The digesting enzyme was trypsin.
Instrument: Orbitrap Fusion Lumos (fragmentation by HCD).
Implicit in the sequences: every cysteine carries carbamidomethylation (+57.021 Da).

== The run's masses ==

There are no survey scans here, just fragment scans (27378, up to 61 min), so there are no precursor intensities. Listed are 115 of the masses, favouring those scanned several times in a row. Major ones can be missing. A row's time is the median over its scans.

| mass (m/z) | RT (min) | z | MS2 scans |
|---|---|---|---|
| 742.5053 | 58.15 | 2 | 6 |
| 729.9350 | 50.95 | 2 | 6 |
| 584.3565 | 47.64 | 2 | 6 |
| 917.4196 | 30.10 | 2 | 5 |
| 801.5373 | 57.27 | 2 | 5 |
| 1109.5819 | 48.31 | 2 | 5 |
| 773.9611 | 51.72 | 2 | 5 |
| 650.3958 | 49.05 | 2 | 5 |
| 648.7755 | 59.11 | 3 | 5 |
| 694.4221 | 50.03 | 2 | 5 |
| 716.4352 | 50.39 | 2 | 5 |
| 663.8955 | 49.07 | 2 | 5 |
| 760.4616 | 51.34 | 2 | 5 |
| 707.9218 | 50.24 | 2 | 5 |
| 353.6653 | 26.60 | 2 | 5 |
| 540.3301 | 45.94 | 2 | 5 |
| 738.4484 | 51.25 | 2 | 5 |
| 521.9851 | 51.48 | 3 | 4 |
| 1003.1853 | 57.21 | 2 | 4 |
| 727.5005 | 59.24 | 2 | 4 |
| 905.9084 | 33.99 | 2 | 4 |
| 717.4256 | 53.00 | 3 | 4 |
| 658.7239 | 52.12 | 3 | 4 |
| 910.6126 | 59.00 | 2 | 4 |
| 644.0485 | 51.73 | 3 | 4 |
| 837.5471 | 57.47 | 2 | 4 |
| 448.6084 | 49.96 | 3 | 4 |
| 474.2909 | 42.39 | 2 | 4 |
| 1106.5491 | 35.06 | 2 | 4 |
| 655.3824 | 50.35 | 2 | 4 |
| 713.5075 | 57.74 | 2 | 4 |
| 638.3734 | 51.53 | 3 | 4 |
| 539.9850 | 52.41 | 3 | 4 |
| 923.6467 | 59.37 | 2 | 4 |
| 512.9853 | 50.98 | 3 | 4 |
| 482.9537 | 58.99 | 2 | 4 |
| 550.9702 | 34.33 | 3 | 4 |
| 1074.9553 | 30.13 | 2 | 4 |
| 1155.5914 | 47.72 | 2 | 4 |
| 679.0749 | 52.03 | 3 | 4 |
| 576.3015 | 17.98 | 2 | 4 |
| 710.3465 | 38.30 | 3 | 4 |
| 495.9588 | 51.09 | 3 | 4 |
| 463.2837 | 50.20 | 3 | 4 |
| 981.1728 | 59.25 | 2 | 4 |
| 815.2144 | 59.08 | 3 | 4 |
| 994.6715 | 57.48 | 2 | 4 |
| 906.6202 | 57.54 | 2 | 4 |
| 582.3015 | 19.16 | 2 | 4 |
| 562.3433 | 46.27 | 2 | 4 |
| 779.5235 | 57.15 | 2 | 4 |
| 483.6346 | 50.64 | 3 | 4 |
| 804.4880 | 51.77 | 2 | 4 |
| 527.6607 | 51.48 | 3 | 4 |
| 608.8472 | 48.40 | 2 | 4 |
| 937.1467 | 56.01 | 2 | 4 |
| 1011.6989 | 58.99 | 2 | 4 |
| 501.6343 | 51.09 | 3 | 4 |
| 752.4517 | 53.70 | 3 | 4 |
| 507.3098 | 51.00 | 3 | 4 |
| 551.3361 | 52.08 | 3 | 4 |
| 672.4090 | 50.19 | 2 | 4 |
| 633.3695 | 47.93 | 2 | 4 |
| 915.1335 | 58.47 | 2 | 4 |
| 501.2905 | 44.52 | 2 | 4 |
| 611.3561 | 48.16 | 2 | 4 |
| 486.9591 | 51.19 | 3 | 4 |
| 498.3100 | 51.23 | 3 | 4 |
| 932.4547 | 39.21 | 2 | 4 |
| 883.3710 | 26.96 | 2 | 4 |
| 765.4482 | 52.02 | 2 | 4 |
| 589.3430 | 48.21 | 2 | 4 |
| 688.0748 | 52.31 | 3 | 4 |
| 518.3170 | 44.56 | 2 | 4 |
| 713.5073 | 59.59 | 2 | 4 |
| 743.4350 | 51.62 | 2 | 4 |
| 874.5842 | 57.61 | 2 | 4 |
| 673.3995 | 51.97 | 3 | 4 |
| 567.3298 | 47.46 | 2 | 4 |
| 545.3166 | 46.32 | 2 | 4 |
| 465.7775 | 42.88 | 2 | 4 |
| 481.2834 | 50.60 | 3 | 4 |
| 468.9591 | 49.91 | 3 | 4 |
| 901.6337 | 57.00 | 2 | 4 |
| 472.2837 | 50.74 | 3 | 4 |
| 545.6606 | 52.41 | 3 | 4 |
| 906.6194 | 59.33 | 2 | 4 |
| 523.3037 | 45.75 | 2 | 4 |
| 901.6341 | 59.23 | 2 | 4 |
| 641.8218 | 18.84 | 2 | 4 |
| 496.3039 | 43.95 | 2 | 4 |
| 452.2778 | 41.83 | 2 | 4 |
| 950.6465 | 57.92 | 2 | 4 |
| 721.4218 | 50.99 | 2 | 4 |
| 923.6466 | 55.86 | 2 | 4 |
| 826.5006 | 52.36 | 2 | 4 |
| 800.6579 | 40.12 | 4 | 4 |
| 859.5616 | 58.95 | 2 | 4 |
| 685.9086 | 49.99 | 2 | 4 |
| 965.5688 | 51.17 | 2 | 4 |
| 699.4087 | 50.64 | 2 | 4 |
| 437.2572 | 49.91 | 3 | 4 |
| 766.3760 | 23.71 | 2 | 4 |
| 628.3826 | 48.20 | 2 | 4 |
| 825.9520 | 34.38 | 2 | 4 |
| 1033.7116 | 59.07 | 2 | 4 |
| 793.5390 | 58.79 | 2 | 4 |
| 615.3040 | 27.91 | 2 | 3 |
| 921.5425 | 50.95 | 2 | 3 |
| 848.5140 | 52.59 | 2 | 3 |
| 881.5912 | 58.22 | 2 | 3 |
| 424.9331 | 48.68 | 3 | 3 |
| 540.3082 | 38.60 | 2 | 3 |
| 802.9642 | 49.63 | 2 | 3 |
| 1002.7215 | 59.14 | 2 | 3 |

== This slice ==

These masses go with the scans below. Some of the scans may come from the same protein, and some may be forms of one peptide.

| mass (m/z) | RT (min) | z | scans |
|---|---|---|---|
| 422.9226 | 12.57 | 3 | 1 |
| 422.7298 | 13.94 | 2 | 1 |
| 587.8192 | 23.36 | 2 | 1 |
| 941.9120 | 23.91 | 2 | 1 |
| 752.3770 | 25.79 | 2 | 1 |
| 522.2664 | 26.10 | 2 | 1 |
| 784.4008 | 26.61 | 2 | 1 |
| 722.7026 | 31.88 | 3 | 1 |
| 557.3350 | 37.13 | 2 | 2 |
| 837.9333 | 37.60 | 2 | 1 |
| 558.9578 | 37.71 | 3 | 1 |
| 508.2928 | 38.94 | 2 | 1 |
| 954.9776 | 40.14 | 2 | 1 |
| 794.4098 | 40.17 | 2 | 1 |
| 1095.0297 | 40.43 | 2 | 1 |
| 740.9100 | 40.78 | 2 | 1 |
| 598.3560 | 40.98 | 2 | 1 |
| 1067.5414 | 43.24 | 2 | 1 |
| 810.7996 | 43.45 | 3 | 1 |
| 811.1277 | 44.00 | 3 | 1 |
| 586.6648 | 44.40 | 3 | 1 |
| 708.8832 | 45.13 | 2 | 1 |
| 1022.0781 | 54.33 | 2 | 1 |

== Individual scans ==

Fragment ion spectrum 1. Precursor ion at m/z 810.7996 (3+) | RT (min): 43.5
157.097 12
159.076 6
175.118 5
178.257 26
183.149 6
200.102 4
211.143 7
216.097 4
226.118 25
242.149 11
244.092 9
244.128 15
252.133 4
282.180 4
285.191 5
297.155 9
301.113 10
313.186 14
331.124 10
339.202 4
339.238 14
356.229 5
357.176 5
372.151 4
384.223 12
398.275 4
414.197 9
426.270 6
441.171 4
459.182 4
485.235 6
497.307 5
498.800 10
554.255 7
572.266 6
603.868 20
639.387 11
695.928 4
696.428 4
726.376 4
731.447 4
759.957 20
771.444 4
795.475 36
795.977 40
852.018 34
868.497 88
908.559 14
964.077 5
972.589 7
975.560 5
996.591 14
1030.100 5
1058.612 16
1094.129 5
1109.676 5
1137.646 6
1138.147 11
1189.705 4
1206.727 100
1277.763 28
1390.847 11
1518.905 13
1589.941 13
Identified fragments: 175.118 (y1), 771.444 (y7), 868.497 (y8), 996.591 (y9), 498.800 (y9 2+), 1109.676 (y10), 1206.727 (y11), 603.868 (y11 2+), 1277.763 (y12), 639.387 (y12 2+), 1390.847 (y13), 695.928 (y13 2+), 731.447 (y14 2+), 1518.905 (y15), 759.957 (y15 2+), 1589.941 (y16), 795.475 (y16 2+), 852.018 (y17 2+), 908.559 (y18 2+), 972.589 (y19 2+), 1030.100 (y20 2+), 1058.612 (y21 2+), 1094.129 (y22 2+), 1137.646 (y23 2+), 157.097 (b2), 244.128 (b3), 1189.705 (y11-NH3), 964.077 (y19-NH3 2+), 226.118 (b3-H2O), 297.155 (b4-H2O), 159.076 (internal-SA), 183.149 (internal-PI-CO), 200.102 (internal-AGA), 211.143 (internal-PI), 216.097 (internal-SAG), 242.149 (internal-QL), 244.092 (internal-DQ), 282.180 (internal-LAP), 301.113 (internal-GDQ), 313.186 (internal-ALQ), 331.124 (internal-SAGD), 339.238 (internal-PIK), 357.176 (internal-DQL), 372.151 (internal-AGDQ), 414.197 (internal-GDQL), 426.270 (internal-QLIA), 696.428 (y13 2+ M+1), 795.977 (y16 2+ M+1), 1138.147 (y23 2+ M+1)
Ranked matches:
#1 GVSAGDQLIAGALAPIKPGNALQLR [0.99]

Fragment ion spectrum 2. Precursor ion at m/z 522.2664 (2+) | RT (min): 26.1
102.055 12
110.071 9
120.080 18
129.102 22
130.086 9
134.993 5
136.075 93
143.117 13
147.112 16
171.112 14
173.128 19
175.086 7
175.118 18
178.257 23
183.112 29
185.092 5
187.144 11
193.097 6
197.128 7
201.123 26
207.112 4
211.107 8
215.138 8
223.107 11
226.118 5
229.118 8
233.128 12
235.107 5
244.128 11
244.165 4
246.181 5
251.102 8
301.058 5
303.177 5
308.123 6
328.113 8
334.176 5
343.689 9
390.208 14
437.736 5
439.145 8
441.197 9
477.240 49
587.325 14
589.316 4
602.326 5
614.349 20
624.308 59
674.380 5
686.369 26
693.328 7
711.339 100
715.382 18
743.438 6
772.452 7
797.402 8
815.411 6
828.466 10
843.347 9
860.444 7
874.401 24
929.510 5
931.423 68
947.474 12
Identified fragments: 147.112 (y1), 246.181 (y2), 589.316 (y5), 686.369 (y6), 343.689 (y6 2+), 815.411 (y7), 229.118 (b2), 129.102 (y1-H2O), 130.086 (y1-NH3), 797.402 (y7-H2O), 211.107 (b2-H2O), 102.055 (a1), 201.123 (a2)
Ranked matches:
#1 EVEPDDLVK [0.90]

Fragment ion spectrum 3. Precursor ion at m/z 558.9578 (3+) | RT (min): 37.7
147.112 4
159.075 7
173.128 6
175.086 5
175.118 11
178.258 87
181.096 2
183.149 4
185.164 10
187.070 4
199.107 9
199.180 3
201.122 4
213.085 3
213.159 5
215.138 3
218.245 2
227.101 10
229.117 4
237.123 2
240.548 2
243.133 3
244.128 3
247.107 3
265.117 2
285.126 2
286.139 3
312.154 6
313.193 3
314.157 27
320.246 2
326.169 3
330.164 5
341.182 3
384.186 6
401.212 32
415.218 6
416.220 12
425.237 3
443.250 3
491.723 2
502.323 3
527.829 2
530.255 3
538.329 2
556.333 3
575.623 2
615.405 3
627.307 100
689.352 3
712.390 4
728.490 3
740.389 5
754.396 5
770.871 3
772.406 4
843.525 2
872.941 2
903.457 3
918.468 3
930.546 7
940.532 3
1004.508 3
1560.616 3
Identified fragments: 175.118 (y1), 401.212 (y3), 530.255 (y4), 627.307 (y5), 314.157 (y5 2+), 740.389 (y6), 903.457 (y7), 1004.508 (y8), 213.159 (b2), 443.250 (b4), 556.333 (b5), 772.406 (b7), 384.186 (y3-NH3), 425.237 (b4-H2O), 754.396 (b7-H2O), 185.164 (a2), 199.107 (internal-PE-CO), 201.122 (internal-VE-CO), 215.138 (internal-TL), 227.101 (internal-PE), 229.117 (internal-VE), 237.123 (internal-TY-CO), 247.107 (internal-TY-H2O), 265.117 (internal-TY), 312.154 (internal-VET-H2O), 330.164 (internal-VET)
Ranked matches:
#1 LVETLDTYIPEPER [0.99]

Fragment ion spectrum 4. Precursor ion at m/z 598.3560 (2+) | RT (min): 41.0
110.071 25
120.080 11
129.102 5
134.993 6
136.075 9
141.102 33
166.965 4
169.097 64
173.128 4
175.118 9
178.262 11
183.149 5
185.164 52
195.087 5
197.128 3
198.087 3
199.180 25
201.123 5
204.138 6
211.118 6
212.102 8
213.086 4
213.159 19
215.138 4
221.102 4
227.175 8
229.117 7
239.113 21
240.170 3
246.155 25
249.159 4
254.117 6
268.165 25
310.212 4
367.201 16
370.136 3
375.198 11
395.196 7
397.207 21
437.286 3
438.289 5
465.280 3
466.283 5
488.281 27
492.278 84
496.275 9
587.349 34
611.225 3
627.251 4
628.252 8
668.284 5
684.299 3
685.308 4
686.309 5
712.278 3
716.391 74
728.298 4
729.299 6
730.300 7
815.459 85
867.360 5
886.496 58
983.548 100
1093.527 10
Identified fragments: 175.118 (y1), 246.155 (y2), 375.198 (y3), 488.281 (y4), 587.349 (y5), 716.391 (y6), 815.459 (y7), 886.496 (y8), 983.548 (y9), 492.278 (y9 2+), 213.159 (b2), 310.212 (b3), 185.164 (a2), 141.102 (internal-PA-CO), 169.097 (internal-PA), 201.123 (internal-VE-CO), 229.117 (internal-VE), 268.165 (internal-PAV), 397.207 (internal-PAVE), 496.275 (internal-PAVEV)
Ranked matches:
#1 VLPAVEVLEAR [0.99]

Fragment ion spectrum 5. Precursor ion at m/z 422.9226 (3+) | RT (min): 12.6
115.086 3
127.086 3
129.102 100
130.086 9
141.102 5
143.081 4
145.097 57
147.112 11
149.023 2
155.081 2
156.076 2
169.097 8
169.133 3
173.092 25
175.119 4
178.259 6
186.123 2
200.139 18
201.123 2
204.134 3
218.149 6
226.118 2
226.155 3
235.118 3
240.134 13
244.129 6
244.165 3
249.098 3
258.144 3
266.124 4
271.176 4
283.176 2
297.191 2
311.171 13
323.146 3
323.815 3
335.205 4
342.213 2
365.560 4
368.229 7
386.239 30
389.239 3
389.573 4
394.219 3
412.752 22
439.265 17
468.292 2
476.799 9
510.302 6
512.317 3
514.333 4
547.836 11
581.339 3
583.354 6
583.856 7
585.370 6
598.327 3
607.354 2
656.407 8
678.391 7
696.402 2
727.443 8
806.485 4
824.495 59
Identified fragments: 147.112 (y1), 218.149 (y2), 145.097 (y3 2+), 386.239 (y4), 514.333 (y5), 585.370 (y6), 656.407 (y7), 727.443 (y8), 824.495 (y9), 412.752 (y9 2+), 476.799 (y10 2+), 512.317 (y11 2+), 547.836 (y12 2+), 365.560 (y12 3+), 583.354 (y13 2+), 389.239 (y13 3+), 173.092 (b2), 244.129 (b3), 129.102 (y1-H2O), 130.086 (y1-NH3), 200.139 (y2-H2O), 201.123 (y2-NH3), 271.176 (y3-H2O), 368.229 (y4-H2O), 155.081 (b2-H2O), 226.118 (b3-H2O), 115.086 (internal-AA-CO), 141.102 (internal-PA-CO), 143.081 (internal-AA), 169.097 (internal-PA), 226.155 (internal-KP), 240.134 (internal-PAA), 297.191 (internal-AKP), 311.171 (internal-PAAA), 342.213 (internal-AAAK), 439.265 (internal-PAAAK), 389.573 (y13 3+ M+1), 583.856 (y13 2+ M+1)
Ranked matches:
#1 TAAAKPAAAKPAAK [0.99]

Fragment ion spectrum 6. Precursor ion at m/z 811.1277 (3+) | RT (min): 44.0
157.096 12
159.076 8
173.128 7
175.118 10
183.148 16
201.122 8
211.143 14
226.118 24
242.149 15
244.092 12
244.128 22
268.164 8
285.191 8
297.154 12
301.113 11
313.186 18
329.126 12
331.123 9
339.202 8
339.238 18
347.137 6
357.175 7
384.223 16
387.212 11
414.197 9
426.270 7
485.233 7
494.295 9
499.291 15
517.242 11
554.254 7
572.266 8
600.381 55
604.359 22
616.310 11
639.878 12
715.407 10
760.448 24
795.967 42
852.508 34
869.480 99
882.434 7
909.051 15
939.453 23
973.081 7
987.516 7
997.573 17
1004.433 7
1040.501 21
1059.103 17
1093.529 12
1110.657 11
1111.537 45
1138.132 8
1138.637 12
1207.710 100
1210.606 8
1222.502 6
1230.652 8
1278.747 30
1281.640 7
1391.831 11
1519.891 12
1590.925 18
Against scan 1, this peptide measures about 0.98 Da heavier. Recurring here: that scan's b2, b3 and y1. Shifted by that mass, divided by the ion's charge: that scan's y8 to 869.480, y9 to 997.573, y9 2+ to 499.291, y10 to 1110.657, y11 to 1207.710.
Identified fragments: 175.118 (y1), 600.381 (y5), 715.407 (y6), 869.480 (y8), 997.573 (y9), 499.291 (y9 2+), 1110.657 (y10), 1207.710 (y11), 604.359 (y11 2+), 1278.747 (y12), 639.878 (y12 2+), 1391.831 (y13), 1519.891 (y15), 760.448 (y15 2+), 1590.925 (y16), 795.967 (y16 2+), 852.508 (y17 2+), 909.051 (y18 2+), 973.081 (y19 2+), 1059.103 (y21 2+), 1138.132 (y23 2+), 157.096 (b2), 244.128 (b3), 226.118 (b3-H2O), 297.154 (b4-H2O), 159.076 (internal-SA), 183.148 (internal-PI-CO), 211.143 (internal-PI), 242.149 (internal-QL), 244.092 (internal-DQ), 301.113 (internal-GDQ), 313.186 (internal-ALQ), 331.123 (internal-SAGD), 339.238 (internal-PIK), 357.175 (internal-DQL), 414.197 (internal-GDQL), 426.270 (internal-QLIA), 1138.637 (y23 2+ M+1)
Ranked matches:
#1 GVSAGDQLIAGALAPIKPGN(+0.98)ALQLR [0.98]

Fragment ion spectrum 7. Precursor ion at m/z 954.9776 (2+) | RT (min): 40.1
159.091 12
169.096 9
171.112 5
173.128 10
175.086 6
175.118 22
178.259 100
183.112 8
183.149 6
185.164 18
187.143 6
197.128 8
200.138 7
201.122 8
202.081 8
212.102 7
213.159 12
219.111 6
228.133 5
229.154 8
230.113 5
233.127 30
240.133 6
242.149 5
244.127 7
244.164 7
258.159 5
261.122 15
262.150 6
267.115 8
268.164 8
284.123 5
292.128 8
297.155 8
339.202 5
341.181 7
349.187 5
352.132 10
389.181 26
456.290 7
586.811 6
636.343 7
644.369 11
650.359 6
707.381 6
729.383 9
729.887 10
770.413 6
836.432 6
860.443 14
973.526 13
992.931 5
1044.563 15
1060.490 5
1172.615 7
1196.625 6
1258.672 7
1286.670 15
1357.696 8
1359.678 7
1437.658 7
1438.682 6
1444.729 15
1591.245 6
Identified fragments: 175.118 (y1), 644.369 (y5), 860.443 (y7), 973.526 (y8), 1044.563 (y9), 1172.615 (y10), 586.811 (y10 2+), 1286.670 (y11), 1357.696 (y12), 1444.729 (y13), 352.132 (b3), 770.413 (y14-H2O 2+), 267.115 (a2), 389.181 (internal-MGLS)
Ranked matches:
#1 YMGLSANQAITDIQLDR [0.99]

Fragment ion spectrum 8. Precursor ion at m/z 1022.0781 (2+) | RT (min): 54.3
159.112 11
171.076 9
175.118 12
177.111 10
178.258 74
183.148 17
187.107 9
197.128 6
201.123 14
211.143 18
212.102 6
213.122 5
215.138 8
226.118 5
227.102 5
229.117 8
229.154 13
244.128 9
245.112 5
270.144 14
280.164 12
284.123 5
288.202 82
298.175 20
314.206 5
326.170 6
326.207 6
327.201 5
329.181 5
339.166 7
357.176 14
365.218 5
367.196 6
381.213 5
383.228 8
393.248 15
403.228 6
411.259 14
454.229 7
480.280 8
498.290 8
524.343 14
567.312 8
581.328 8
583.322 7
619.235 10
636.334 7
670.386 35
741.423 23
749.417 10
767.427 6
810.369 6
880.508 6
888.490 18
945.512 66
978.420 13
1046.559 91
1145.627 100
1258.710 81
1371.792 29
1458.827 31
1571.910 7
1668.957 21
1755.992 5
Identified fragments: 175.118 (y1), 288.202 (y2), 403.228 (y3), 670.386 (y6), 741.423 (y7), 888.490 (y8), 945.512 (y9), 1046.559 (y10), 1145.627 (y11), 1258.710 (y12), 1371.792 (y13), 1458.827 (y14), 1571.910 (y15), 1668.957 (y16), 1755.992 (y17), 187.107 (b2), 270.144 (b3-H2O), 357.176 (b4-H2O), 454.229 (b5-H2O), 567.312 (b6-H2O), 767.427 (b8-H2O), 880.508 (b9-H2O), 159.112 (a2), 183.148 (internal-PL-CO), 197.128 (internal-PV), 201.123 (internal-VT), 211.143 (internal-PL), 229.117 (internal-DI), 280.164 (internal-SPL-H2O), 298.175 (internal-SPL), 314.206 (internal-LSL), 411.259 (internal-PLSL), 524.343 (internal-PLSLI)
Ranked matches:
#1 SVTSPLSLIVTGFAPVADIR [0.99]

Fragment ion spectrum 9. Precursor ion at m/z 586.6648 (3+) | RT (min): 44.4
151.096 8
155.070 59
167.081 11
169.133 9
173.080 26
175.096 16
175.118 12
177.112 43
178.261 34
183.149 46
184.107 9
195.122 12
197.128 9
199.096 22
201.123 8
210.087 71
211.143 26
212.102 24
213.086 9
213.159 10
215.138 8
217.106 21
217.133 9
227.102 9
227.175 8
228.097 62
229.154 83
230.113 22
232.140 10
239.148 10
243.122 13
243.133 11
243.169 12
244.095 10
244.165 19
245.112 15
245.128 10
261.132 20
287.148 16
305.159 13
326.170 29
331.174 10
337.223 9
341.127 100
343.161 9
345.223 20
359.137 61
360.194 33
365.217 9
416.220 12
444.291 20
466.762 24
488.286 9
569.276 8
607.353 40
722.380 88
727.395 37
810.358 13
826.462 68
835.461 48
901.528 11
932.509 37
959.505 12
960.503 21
Identified fragments: 175.118 (y1), 232.140 (y2), 345.223 (y3), 444.291 (y4), 607.353 (y5), 722.380 (y6), 835.461 (y7), 932.509 (y8), 466.762 (y8 2+), 727.395 (b7), 826.462 (b8), 177.112 (b4-NH3 2+), 326.170 (internal-PLD)
Ranked matches:
#1 AGIKELDVPLDYVLGR [0.99]

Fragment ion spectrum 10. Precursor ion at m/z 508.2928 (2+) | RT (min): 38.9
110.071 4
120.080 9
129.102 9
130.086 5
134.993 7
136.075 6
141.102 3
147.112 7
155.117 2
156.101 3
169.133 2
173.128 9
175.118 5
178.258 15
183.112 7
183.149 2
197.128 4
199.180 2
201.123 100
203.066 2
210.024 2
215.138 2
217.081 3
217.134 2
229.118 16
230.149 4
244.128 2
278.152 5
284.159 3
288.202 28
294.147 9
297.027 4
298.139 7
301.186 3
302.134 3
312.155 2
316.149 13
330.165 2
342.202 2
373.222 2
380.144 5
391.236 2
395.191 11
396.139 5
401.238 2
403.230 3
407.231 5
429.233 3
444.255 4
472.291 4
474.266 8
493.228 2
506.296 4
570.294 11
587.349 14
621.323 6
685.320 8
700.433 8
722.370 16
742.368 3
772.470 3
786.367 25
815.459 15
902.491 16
Identified fragments: 175.118 (y1), 288.202 (y2), 403.230 (y3), 474.266 (y4), 587.349 (y5), 700.433 (y6), 815.459 (y7), 902.491 (y8), 201.123 (b2), 316.149 (b3), 429.233 (b4), 183.112 (b2-H2O), 298.139 (b3-H2O), 173.128 (a2), 401.238 (a4), 203.066 (internal-SD), 229.118 (internal-DL), 342.202 (internal-DLL)
Ranked matches:
#1 LSDLLADIR [0.99]

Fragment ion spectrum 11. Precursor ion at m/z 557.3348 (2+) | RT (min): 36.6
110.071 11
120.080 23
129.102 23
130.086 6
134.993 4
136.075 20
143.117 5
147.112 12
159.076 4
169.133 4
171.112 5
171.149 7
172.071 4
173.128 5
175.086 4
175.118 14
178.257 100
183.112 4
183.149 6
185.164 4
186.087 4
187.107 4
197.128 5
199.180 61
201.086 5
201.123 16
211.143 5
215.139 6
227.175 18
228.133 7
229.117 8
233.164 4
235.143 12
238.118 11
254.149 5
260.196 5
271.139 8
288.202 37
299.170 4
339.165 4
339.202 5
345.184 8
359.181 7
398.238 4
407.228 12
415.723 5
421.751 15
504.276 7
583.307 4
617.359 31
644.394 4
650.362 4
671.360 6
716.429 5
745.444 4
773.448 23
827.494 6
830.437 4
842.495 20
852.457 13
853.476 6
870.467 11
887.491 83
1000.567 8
Identified fragments: 175.118 (y1), 288.202 (y2), 504.276 (y4), 617.359 (y5), 716.429 (y6), 773.448 (y7), 887.491 (y8), 1000.567 (y9), 227.175 (b2), 398.238 (b4), 870.467 (y8-NH3), 199.180 (a2), 271.139 (internal-NGV)
Ranked matches:
#1 IINGVLTDLR [0.99]

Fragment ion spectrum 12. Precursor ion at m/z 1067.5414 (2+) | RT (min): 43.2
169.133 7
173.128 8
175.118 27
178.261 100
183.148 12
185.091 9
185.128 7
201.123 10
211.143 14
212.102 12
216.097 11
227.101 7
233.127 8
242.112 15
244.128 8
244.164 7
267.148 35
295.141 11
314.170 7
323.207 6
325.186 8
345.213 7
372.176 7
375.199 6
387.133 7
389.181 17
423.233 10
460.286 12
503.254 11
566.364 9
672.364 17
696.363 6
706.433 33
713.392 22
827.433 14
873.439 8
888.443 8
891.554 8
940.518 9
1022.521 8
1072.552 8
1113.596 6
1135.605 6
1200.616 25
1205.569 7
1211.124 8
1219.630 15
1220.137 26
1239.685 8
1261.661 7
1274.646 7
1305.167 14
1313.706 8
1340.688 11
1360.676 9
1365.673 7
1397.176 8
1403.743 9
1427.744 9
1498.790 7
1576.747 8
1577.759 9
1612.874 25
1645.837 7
Identified fragments: 175.118 (y1), 460.286 (y4), 672.364 (y6), 888.443 (y8), 1072.552 (y10), 1200.616 (y12), 1313.706 (y13), 1427.744 (y14), 1498.790 (y15), 1645.837 (y16)
Ranked matches:
#1 STQTAFANLGAALSEPDTALR [0.99]

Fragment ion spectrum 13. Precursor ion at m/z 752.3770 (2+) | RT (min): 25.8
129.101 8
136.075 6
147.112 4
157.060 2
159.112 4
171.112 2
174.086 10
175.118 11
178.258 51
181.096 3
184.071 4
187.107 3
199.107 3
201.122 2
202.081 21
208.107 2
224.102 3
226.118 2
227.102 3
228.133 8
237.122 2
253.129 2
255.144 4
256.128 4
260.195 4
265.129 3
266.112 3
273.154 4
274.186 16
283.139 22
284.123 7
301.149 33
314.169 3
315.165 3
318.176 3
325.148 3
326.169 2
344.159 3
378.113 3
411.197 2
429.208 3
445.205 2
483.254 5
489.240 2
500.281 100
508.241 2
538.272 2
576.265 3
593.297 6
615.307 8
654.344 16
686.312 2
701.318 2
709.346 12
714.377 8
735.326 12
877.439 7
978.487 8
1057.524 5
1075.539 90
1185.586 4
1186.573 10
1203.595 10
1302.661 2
Identified fragments: 175.118 (y1), 274.186 (y2), 500.281 (y4), 615.307 (y5), 714.377 (y6), 877.439 (y7), 978.487 (y8), 1075.539 (y9), 538.272 (y9 2+), 1203.595 (y10), 1302.661 (y11), 202.081 (b2), 301.149 (b3), 429.208 (b4), 483.254 (y4-NH3), 1057.524 (y9-H2O), 1185.586 (y10-H2O), 1186.573 (y10-NH3), 593.297 (y10-H2O 2+), 184.071 (b2-H2O), 283.139 (b3-H2O), 284.123 (b3-NH3), 411.197 (b4-H2O), 174.086 (a2), 273.154 (a3), 159.112 (internal-SV-CO), 171.112 (internal-PT-CO), 181.096 (internal-PT-H2O), 187.107 (internal-SV), 199.107 (internal-PT), 226.118 (internal-QP), 227.102 (internal-PE), 228.133 (internal-VQ), 315.165 (internal-SVQ), 326.169 (internal-PEV), 576.265 (internal-PTYVD), 136.075 (imm Y)
Ranked matches:
#1 NSVQPTYVDPEVR [0.99]

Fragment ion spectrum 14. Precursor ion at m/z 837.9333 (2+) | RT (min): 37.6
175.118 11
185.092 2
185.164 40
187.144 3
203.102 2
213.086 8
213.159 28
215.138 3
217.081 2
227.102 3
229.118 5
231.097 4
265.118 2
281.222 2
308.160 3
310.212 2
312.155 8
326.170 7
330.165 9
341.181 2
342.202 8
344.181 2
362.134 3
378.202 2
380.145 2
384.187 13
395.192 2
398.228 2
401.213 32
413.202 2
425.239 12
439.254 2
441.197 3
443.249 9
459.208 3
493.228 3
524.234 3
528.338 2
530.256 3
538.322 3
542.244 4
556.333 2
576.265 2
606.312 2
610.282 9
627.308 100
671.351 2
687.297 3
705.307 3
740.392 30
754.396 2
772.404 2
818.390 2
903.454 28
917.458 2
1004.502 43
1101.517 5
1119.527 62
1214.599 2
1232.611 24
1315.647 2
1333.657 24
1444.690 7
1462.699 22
Same neutral mass as scan 3, in a different charge state and at about the same time. Shared peaks include scan 3's b7, y1, y3, y4, y5, y6, y7 and y8.
Identified fragments: 175.118 (y1), 401.213 (y3), 530.256 (y4), 627.308 (y5), 740.392 (y6), 903.454 (y7), 1004.502 (y8), 1119.527 (y9), 1232.611 (y10), 1333.657 (y11), 1462.699 (y12), 213.159 (b2), 342.202 (b3), 443.249 (b4), 556.333 (b5), 772.404 (b7), 384.187 (y3-NH3), 610.282 (y5-NH3), 1101.517 (y9-H2O), 1214.599 (y10-H2O), 1315.647 (y11-H2O), 1444.690 (y12-H2O), 425.239 (b4-H2O), 538.322 (b5-H2O), 754.396 (b7-H2O), 917.458 (b8-H2O), 185.164 (a2), 528.338 (a5), 187.144 (internal-TL-CO), 203.102 (internal-ET-CO), 213.086 (internal-ET-H2O), 215.138 (internal-TL), 217.081 (internal-DT), 227.102 (internal-PE), 229.118 (internal-VE), 231.097 (internal-ET), 265.118 (internal-TY), 312.155 (internal-VET-H2O), 326.170 (internal-ETL-H2O), 330.165 (internal-VET), 344.181 (internal-ETL), 362.134 (internal-DTY-H2O), 378.202 (internal-TYI), 380.145 (internal-DTY), 459.208 (internal-ETLD), 493.228 (internal-LDTY)
Ranked matches:
#1 LVETLDTYIPEPER [0.99]

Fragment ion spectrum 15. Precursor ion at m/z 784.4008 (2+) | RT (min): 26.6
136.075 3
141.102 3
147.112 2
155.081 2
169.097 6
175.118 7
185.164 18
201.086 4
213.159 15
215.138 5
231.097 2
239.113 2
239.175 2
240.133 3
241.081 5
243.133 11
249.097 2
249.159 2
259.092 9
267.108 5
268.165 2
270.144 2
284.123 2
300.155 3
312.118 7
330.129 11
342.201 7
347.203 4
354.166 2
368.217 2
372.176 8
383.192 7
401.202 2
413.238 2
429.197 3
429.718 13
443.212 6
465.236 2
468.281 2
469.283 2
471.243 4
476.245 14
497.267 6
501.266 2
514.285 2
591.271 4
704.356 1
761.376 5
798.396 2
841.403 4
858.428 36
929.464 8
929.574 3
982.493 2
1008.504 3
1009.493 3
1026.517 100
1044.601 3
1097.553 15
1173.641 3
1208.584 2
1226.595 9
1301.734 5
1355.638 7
Identified fragments: 175.118 (y1), 347.203 (y3), 476.245 (y4), 591.271 (y5), 704.356 (y6), 761.376 (y7), 858.428 (y8), 429.718 (y8 2+), 929.464 (y9), 465.236 (y9 2+), 1026.517 (y10), 1097.553 (y11), 1226.595 (y12), 1355.638 (y13), 213.159 (b2), 342.201 (b3), 471.243 (b4), 841.403 (y8-NH3), 1008.504 (y10-H2O), 1009.493 (y10-NH3), 1208.584 (y12-H2O), 185.164 (a2), 141.102 (internal-AP-CO), 155.081 (internal-PG), 169.097 (internal-AP), 201.086 (internal-EA), 215.138 (internal-LE-CO), 231.097 (internal-ET), 240.133 (internal-APA), 241.081 (internal-EE-H2O), 243.133 (internal-LE), 259.092 (internal-EE), 268.165 (internal-PGI), 312.118 (internal-EEA-H2O), 330.129 (internal-EEA), 354.166 (internal-LEE-H2O), 372.176 (internal-LEE), 383.192 (internal-PGID), 443.212 (internal-LEEA)
Ranked matches:
#1 VLEEAPAPGIDETAR [0.99]

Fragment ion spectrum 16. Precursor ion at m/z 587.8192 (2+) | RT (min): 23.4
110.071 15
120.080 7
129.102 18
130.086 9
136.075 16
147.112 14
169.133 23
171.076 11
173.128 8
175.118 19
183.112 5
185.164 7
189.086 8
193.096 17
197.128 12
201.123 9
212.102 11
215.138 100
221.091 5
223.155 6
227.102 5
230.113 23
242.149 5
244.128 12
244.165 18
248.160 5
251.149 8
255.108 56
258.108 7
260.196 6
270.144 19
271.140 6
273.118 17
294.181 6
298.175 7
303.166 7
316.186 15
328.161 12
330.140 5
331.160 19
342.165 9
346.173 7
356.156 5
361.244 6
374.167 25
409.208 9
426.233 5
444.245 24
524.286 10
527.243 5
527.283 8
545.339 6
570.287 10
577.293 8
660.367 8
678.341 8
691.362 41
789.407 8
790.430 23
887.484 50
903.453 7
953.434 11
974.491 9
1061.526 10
Identified fragments: 147.112 (y1), 260.196 (y2), 361.244 (y3), 691.362 (y7), 790.430 (y8), 887.484 (y9), 444.245 (y9 2+), 189.086 (b2), 129.102 (y1-H2O), 130.086 (y1-NH3), 171.076 (b2-H2O), 270.144 (b3-H2O), 298.175 (internal-TVP), 527.243 (internal-PVGTGD)
Ranked matches:
#1 STVPVGTGDTLK [0.99]

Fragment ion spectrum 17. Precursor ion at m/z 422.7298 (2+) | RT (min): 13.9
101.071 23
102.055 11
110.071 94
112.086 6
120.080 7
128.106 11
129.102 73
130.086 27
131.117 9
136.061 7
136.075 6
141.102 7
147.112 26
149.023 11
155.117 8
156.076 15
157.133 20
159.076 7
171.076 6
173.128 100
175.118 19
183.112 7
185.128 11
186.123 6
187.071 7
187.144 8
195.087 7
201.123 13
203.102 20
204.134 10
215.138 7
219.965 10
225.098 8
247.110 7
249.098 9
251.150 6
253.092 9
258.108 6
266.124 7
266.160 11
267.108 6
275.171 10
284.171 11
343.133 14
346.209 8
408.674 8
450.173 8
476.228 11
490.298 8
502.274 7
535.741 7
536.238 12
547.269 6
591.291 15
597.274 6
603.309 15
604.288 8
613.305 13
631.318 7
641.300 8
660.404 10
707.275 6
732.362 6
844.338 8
Identified fragments: 147.112 (y1), 204.134 (y2), 275.171 (y3), 346.209 (y4), 603.309 (y7), 129.102 (y1-H2O), 130.086 (y1-NH3), 186.123 (y2-H2O), 101.071 (imm Q)
Ranked matches:
#1 LQDAAAAGK [0.90]

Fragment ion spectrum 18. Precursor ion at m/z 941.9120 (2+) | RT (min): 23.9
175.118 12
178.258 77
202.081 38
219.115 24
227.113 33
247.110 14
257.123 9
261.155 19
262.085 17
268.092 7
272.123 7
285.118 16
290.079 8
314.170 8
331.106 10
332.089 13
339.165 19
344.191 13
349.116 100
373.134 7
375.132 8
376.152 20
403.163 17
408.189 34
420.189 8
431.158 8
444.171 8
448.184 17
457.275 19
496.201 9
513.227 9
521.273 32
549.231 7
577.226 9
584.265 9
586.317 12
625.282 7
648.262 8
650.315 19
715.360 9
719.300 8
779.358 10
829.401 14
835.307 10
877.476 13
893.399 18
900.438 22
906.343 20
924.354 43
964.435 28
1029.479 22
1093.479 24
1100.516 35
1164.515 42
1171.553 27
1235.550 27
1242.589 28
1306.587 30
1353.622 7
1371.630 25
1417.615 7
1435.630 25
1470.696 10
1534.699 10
Identified fragments: 261.155 (y2), 408.189 (y3), 521.273 (y4), 650.315 (y5), 779.358 (y6), 893.399 (y7), 964.435 (y8), 1093.479 (y9), 1164.515 (y10), 1235.550 (y11), 1306.587 (y12), 1435.630 (y13), 1534.699 (y14), 202.081 (b2), 349.116 (b3), 448.184 (b4), 577.226 (b5), 648.262 (b6), 719.300 (b7), 344.191 (y3-CH4SO), 457.275 (y4-CH4SO), 586.317 (y5-CH4SO), 715.360 (y6-CH4SO), 829.401 (y7-CH4SO), 900.438 (y8-CH4SO), 1029.479 (y9-CH4SO), 1100.516 (y10-CH4SO), 1171.553 (y11-CH4SO), 1242.589 (y12-CH4SO), 1371.630 (y13-CH4SO), 1417.615 (y13-H2O), 1470.696 (y14-CH4SO), 285.118 (b3-CH4SO), 331.106 (b3-H2O), 332.089 (b3-NH3), 431.158 (b4-NH3), 513.227 (b5-CH4SO), 584.265 (b6-CH4SO), 420.189 (a4), 549.231 (a5), 219.115 (internal-M(+15.99)V-CO), 247.110 (internal-M(+15.99)V), 262.085 (internal-NM(+15.99)), 272.123 (internal-EAA), 373.134 (internal-NEE), 376.152 (internal-M(+15.99)VE), 444.171 (internal-EANE)
Ranked matches:
#1 SNM(+15.99)VEAAAEANEELM(+15.99)NK [0.99]

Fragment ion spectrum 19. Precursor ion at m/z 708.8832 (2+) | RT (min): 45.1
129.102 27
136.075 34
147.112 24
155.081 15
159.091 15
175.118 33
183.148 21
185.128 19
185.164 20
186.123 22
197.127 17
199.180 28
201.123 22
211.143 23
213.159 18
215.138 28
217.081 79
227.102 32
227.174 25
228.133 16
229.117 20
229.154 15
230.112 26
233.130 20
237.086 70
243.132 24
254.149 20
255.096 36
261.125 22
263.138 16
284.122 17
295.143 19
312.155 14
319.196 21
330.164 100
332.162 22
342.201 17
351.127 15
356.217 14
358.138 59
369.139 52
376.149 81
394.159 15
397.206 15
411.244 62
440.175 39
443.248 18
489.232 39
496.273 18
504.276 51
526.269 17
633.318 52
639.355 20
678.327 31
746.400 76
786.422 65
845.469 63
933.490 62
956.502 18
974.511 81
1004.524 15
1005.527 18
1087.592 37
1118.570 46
Identified fragments: 147.112 (y1), 319.196 (y3), 504.276 (y5), 633.318 (y6), 746.400 (y7), 845.469 (y8), 974.511 (y9), 1087.592 (y10), 217.081 (b2), 330.164 (b3), 443.248 (b4), 129.102 (y1-H2O), 201.123 (y2-NH3), 956.502 (y9-H2O), 312.155 (b3-H2O), 342.201 (internal-DLL), 356.217 (internal-LLE)
Ranked matches:
#1 TDLLEVLEGQTAK [0.99]

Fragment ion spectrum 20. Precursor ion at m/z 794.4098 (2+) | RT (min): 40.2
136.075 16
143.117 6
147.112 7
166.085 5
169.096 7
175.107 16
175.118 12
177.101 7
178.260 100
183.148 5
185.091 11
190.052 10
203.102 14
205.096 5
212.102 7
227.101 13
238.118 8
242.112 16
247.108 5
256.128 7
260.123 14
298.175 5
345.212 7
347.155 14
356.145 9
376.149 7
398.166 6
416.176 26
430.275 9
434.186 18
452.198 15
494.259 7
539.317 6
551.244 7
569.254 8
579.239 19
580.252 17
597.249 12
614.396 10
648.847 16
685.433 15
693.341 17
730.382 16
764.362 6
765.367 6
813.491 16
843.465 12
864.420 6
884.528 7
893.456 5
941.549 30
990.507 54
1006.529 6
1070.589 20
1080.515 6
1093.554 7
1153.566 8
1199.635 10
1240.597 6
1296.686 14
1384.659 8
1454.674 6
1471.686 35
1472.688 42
Identified fragments: 175.118 (y1), 430.275 (y4), 614.396 (y6), 685.433 (y7), 813.491 (y8), 884.528 (y9), 941.549 (y10), 1070.589 (y11), 1199.635 (y12), 1296.686 (y13), 648.847 (y13 2+), 205.096 (b2), 177.101 (a2)
Ranked matches:
#1 GFSPEEGAQAAIAAIR [0.99]

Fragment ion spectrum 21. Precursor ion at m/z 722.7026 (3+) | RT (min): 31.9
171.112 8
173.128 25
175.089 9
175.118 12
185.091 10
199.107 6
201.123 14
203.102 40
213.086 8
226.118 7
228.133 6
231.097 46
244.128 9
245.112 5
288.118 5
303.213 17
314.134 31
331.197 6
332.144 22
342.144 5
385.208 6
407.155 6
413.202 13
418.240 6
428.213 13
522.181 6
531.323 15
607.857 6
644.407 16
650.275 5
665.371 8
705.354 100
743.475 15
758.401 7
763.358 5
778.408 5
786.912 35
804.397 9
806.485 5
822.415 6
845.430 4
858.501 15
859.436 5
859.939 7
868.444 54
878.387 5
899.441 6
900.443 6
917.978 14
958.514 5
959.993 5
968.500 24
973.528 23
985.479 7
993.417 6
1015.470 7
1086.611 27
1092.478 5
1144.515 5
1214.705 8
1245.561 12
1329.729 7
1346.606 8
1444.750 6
Identified fragments: 303.213 (y2), 418.240 (y3), 531.323 (y4), 644.407 (y5), 743.475 (y6), 858.501 (y7), 973.528 (y8), 1086.611 (y9), 1214.705 (y10), 607.857 (y10 2+), 1329.729 (y11), 665.371 (y11 2+), 1444.750 (y12), 758.401 (y13 2+), 786.912 (y14 2+), 868.444 (y15 2+), 917.978 (y16 2+), 968.500 (y17 2+), 231.097 (b2), 332.144 (b3), 859.436 (y15-H2O 2+), 859.939 (y15-NH3 2+), 959.993 (y17-NH3 2+), 213.086 (b2-H2O), 314.134 (b3-H2O), 413.202 (b4-H2O), 203.102 (a2), 173.128 (internal-TV-CO), 201.123 (internal-TV), 244.128 (internal-DK), 407.155 (internal-YGAD)
Ranked matches:
#1 TETVYGADDKLDDVILDRK [0.99]

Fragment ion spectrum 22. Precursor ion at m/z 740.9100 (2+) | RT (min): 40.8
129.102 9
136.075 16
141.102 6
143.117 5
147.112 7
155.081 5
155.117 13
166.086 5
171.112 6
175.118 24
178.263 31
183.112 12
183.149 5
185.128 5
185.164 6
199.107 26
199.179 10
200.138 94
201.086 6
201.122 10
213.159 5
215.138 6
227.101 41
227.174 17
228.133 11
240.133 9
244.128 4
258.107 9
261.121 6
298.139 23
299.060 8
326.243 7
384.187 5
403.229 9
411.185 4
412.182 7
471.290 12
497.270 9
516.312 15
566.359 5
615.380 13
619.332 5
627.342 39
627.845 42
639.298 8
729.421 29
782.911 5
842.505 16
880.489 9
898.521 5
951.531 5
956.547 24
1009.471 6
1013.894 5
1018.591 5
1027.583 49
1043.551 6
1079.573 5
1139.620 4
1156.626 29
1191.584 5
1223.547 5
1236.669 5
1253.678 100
Identified fragments: 175.118 (y1), 403.229 (y3), 516.312 (y4), 615.380 (y5), 729.421 (y6), 842.505 (y7), 956.547 (y8), 1027.583 (y9), 1156.626 (y10), 1253.678 (y11), 627.342 (y11 2+), 228.133 (b2), 200.138 (a2), 185.164 (internal-VI-CO), 199.107 (internal-PE-CO), 199.179 (internal-IL-CO), 201.086 (internal-EA), 213.159 (internal-VI), 227.101 (internal-PE), 227.174 (internal-IL), 298.139 (internal-PEA), 326.243 (internal-VIL), 412.182 (internal-PEAN), 627.845 (y11 2+ M+1)
Ranked matches:
#1 NIPEANLNVILDR [0.99]

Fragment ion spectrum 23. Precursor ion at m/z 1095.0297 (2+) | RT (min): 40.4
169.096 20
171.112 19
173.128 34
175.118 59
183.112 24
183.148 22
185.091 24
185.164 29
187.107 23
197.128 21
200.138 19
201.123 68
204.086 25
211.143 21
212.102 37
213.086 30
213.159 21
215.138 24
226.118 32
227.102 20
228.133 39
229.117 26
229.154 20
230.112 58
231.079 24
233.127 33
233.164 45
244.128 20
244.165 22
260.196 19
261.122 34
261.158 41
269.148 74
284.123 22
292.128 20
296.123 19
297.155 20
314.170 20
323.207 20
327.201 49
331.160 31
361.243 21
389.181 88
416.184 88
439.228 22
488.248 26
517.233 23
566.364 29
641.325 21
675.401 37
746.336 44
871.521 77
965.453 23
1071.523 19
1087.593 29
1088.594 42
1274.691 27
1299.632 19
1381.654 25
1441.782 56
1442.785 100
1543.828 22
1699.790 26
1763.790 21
Identified fragments: nothing assigned
Ranked matches: no confident match

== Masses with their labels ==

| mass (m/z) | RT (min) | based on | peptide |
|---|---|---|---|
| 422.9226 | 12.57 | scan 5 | TAAAKPAAAKPAAK |
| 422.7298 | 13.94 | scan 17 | LQDAAAAGK |
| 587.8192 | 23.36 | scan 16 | STVPVGTGDTLK |
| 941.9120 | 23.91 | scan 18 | SNM(+15.99)VEAAAEANEELM(+15.99)NK |
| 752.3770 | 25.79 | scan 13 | NSVQPTYVDPEVR |
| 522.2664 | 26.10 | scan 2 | EVEPDDLVK |
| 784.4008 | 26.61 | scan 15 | VLEEAPAPGIDETAR |
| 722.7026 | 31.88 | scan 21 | TETVYGADDKLDDVILDRK |
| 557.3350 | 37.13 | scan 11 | IINGVLTDLR |
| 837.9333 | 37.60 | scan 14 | LVETLDTYIPEPER |
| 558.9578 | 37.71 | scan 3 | LVETLDTYIPEPER |
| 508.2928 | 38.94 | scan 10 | LSDLLADIR |
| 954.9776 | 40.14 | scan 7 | YMGLSANQAITDIQLDR |
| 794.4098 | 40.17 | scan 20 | GFSPEEGAQAAIAAIR |
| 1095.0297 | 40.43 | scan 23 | unassigned |
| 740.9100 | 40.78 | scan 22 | NIPEANLNVILDR |
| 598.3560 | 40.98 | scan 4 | VLPAVEVLEAR |
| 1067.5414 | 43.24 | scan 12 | STQTAFANLGAALSEPDTALR |
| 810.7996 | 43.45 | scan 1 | GVSAGDQLIAGALAPIKPGNALQLR |
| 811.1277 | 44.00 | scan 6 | GVSAGDQLIAGALAPIKPGN(+0.98)ALQLR |
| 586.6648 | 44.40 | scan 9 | AGIKELDVPLDYVLGR |
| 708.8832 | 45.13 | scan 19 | TDLLEVLEGQTAK |
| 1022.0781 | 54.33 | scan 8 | SVTSPLSLIVTGFAPVADIR |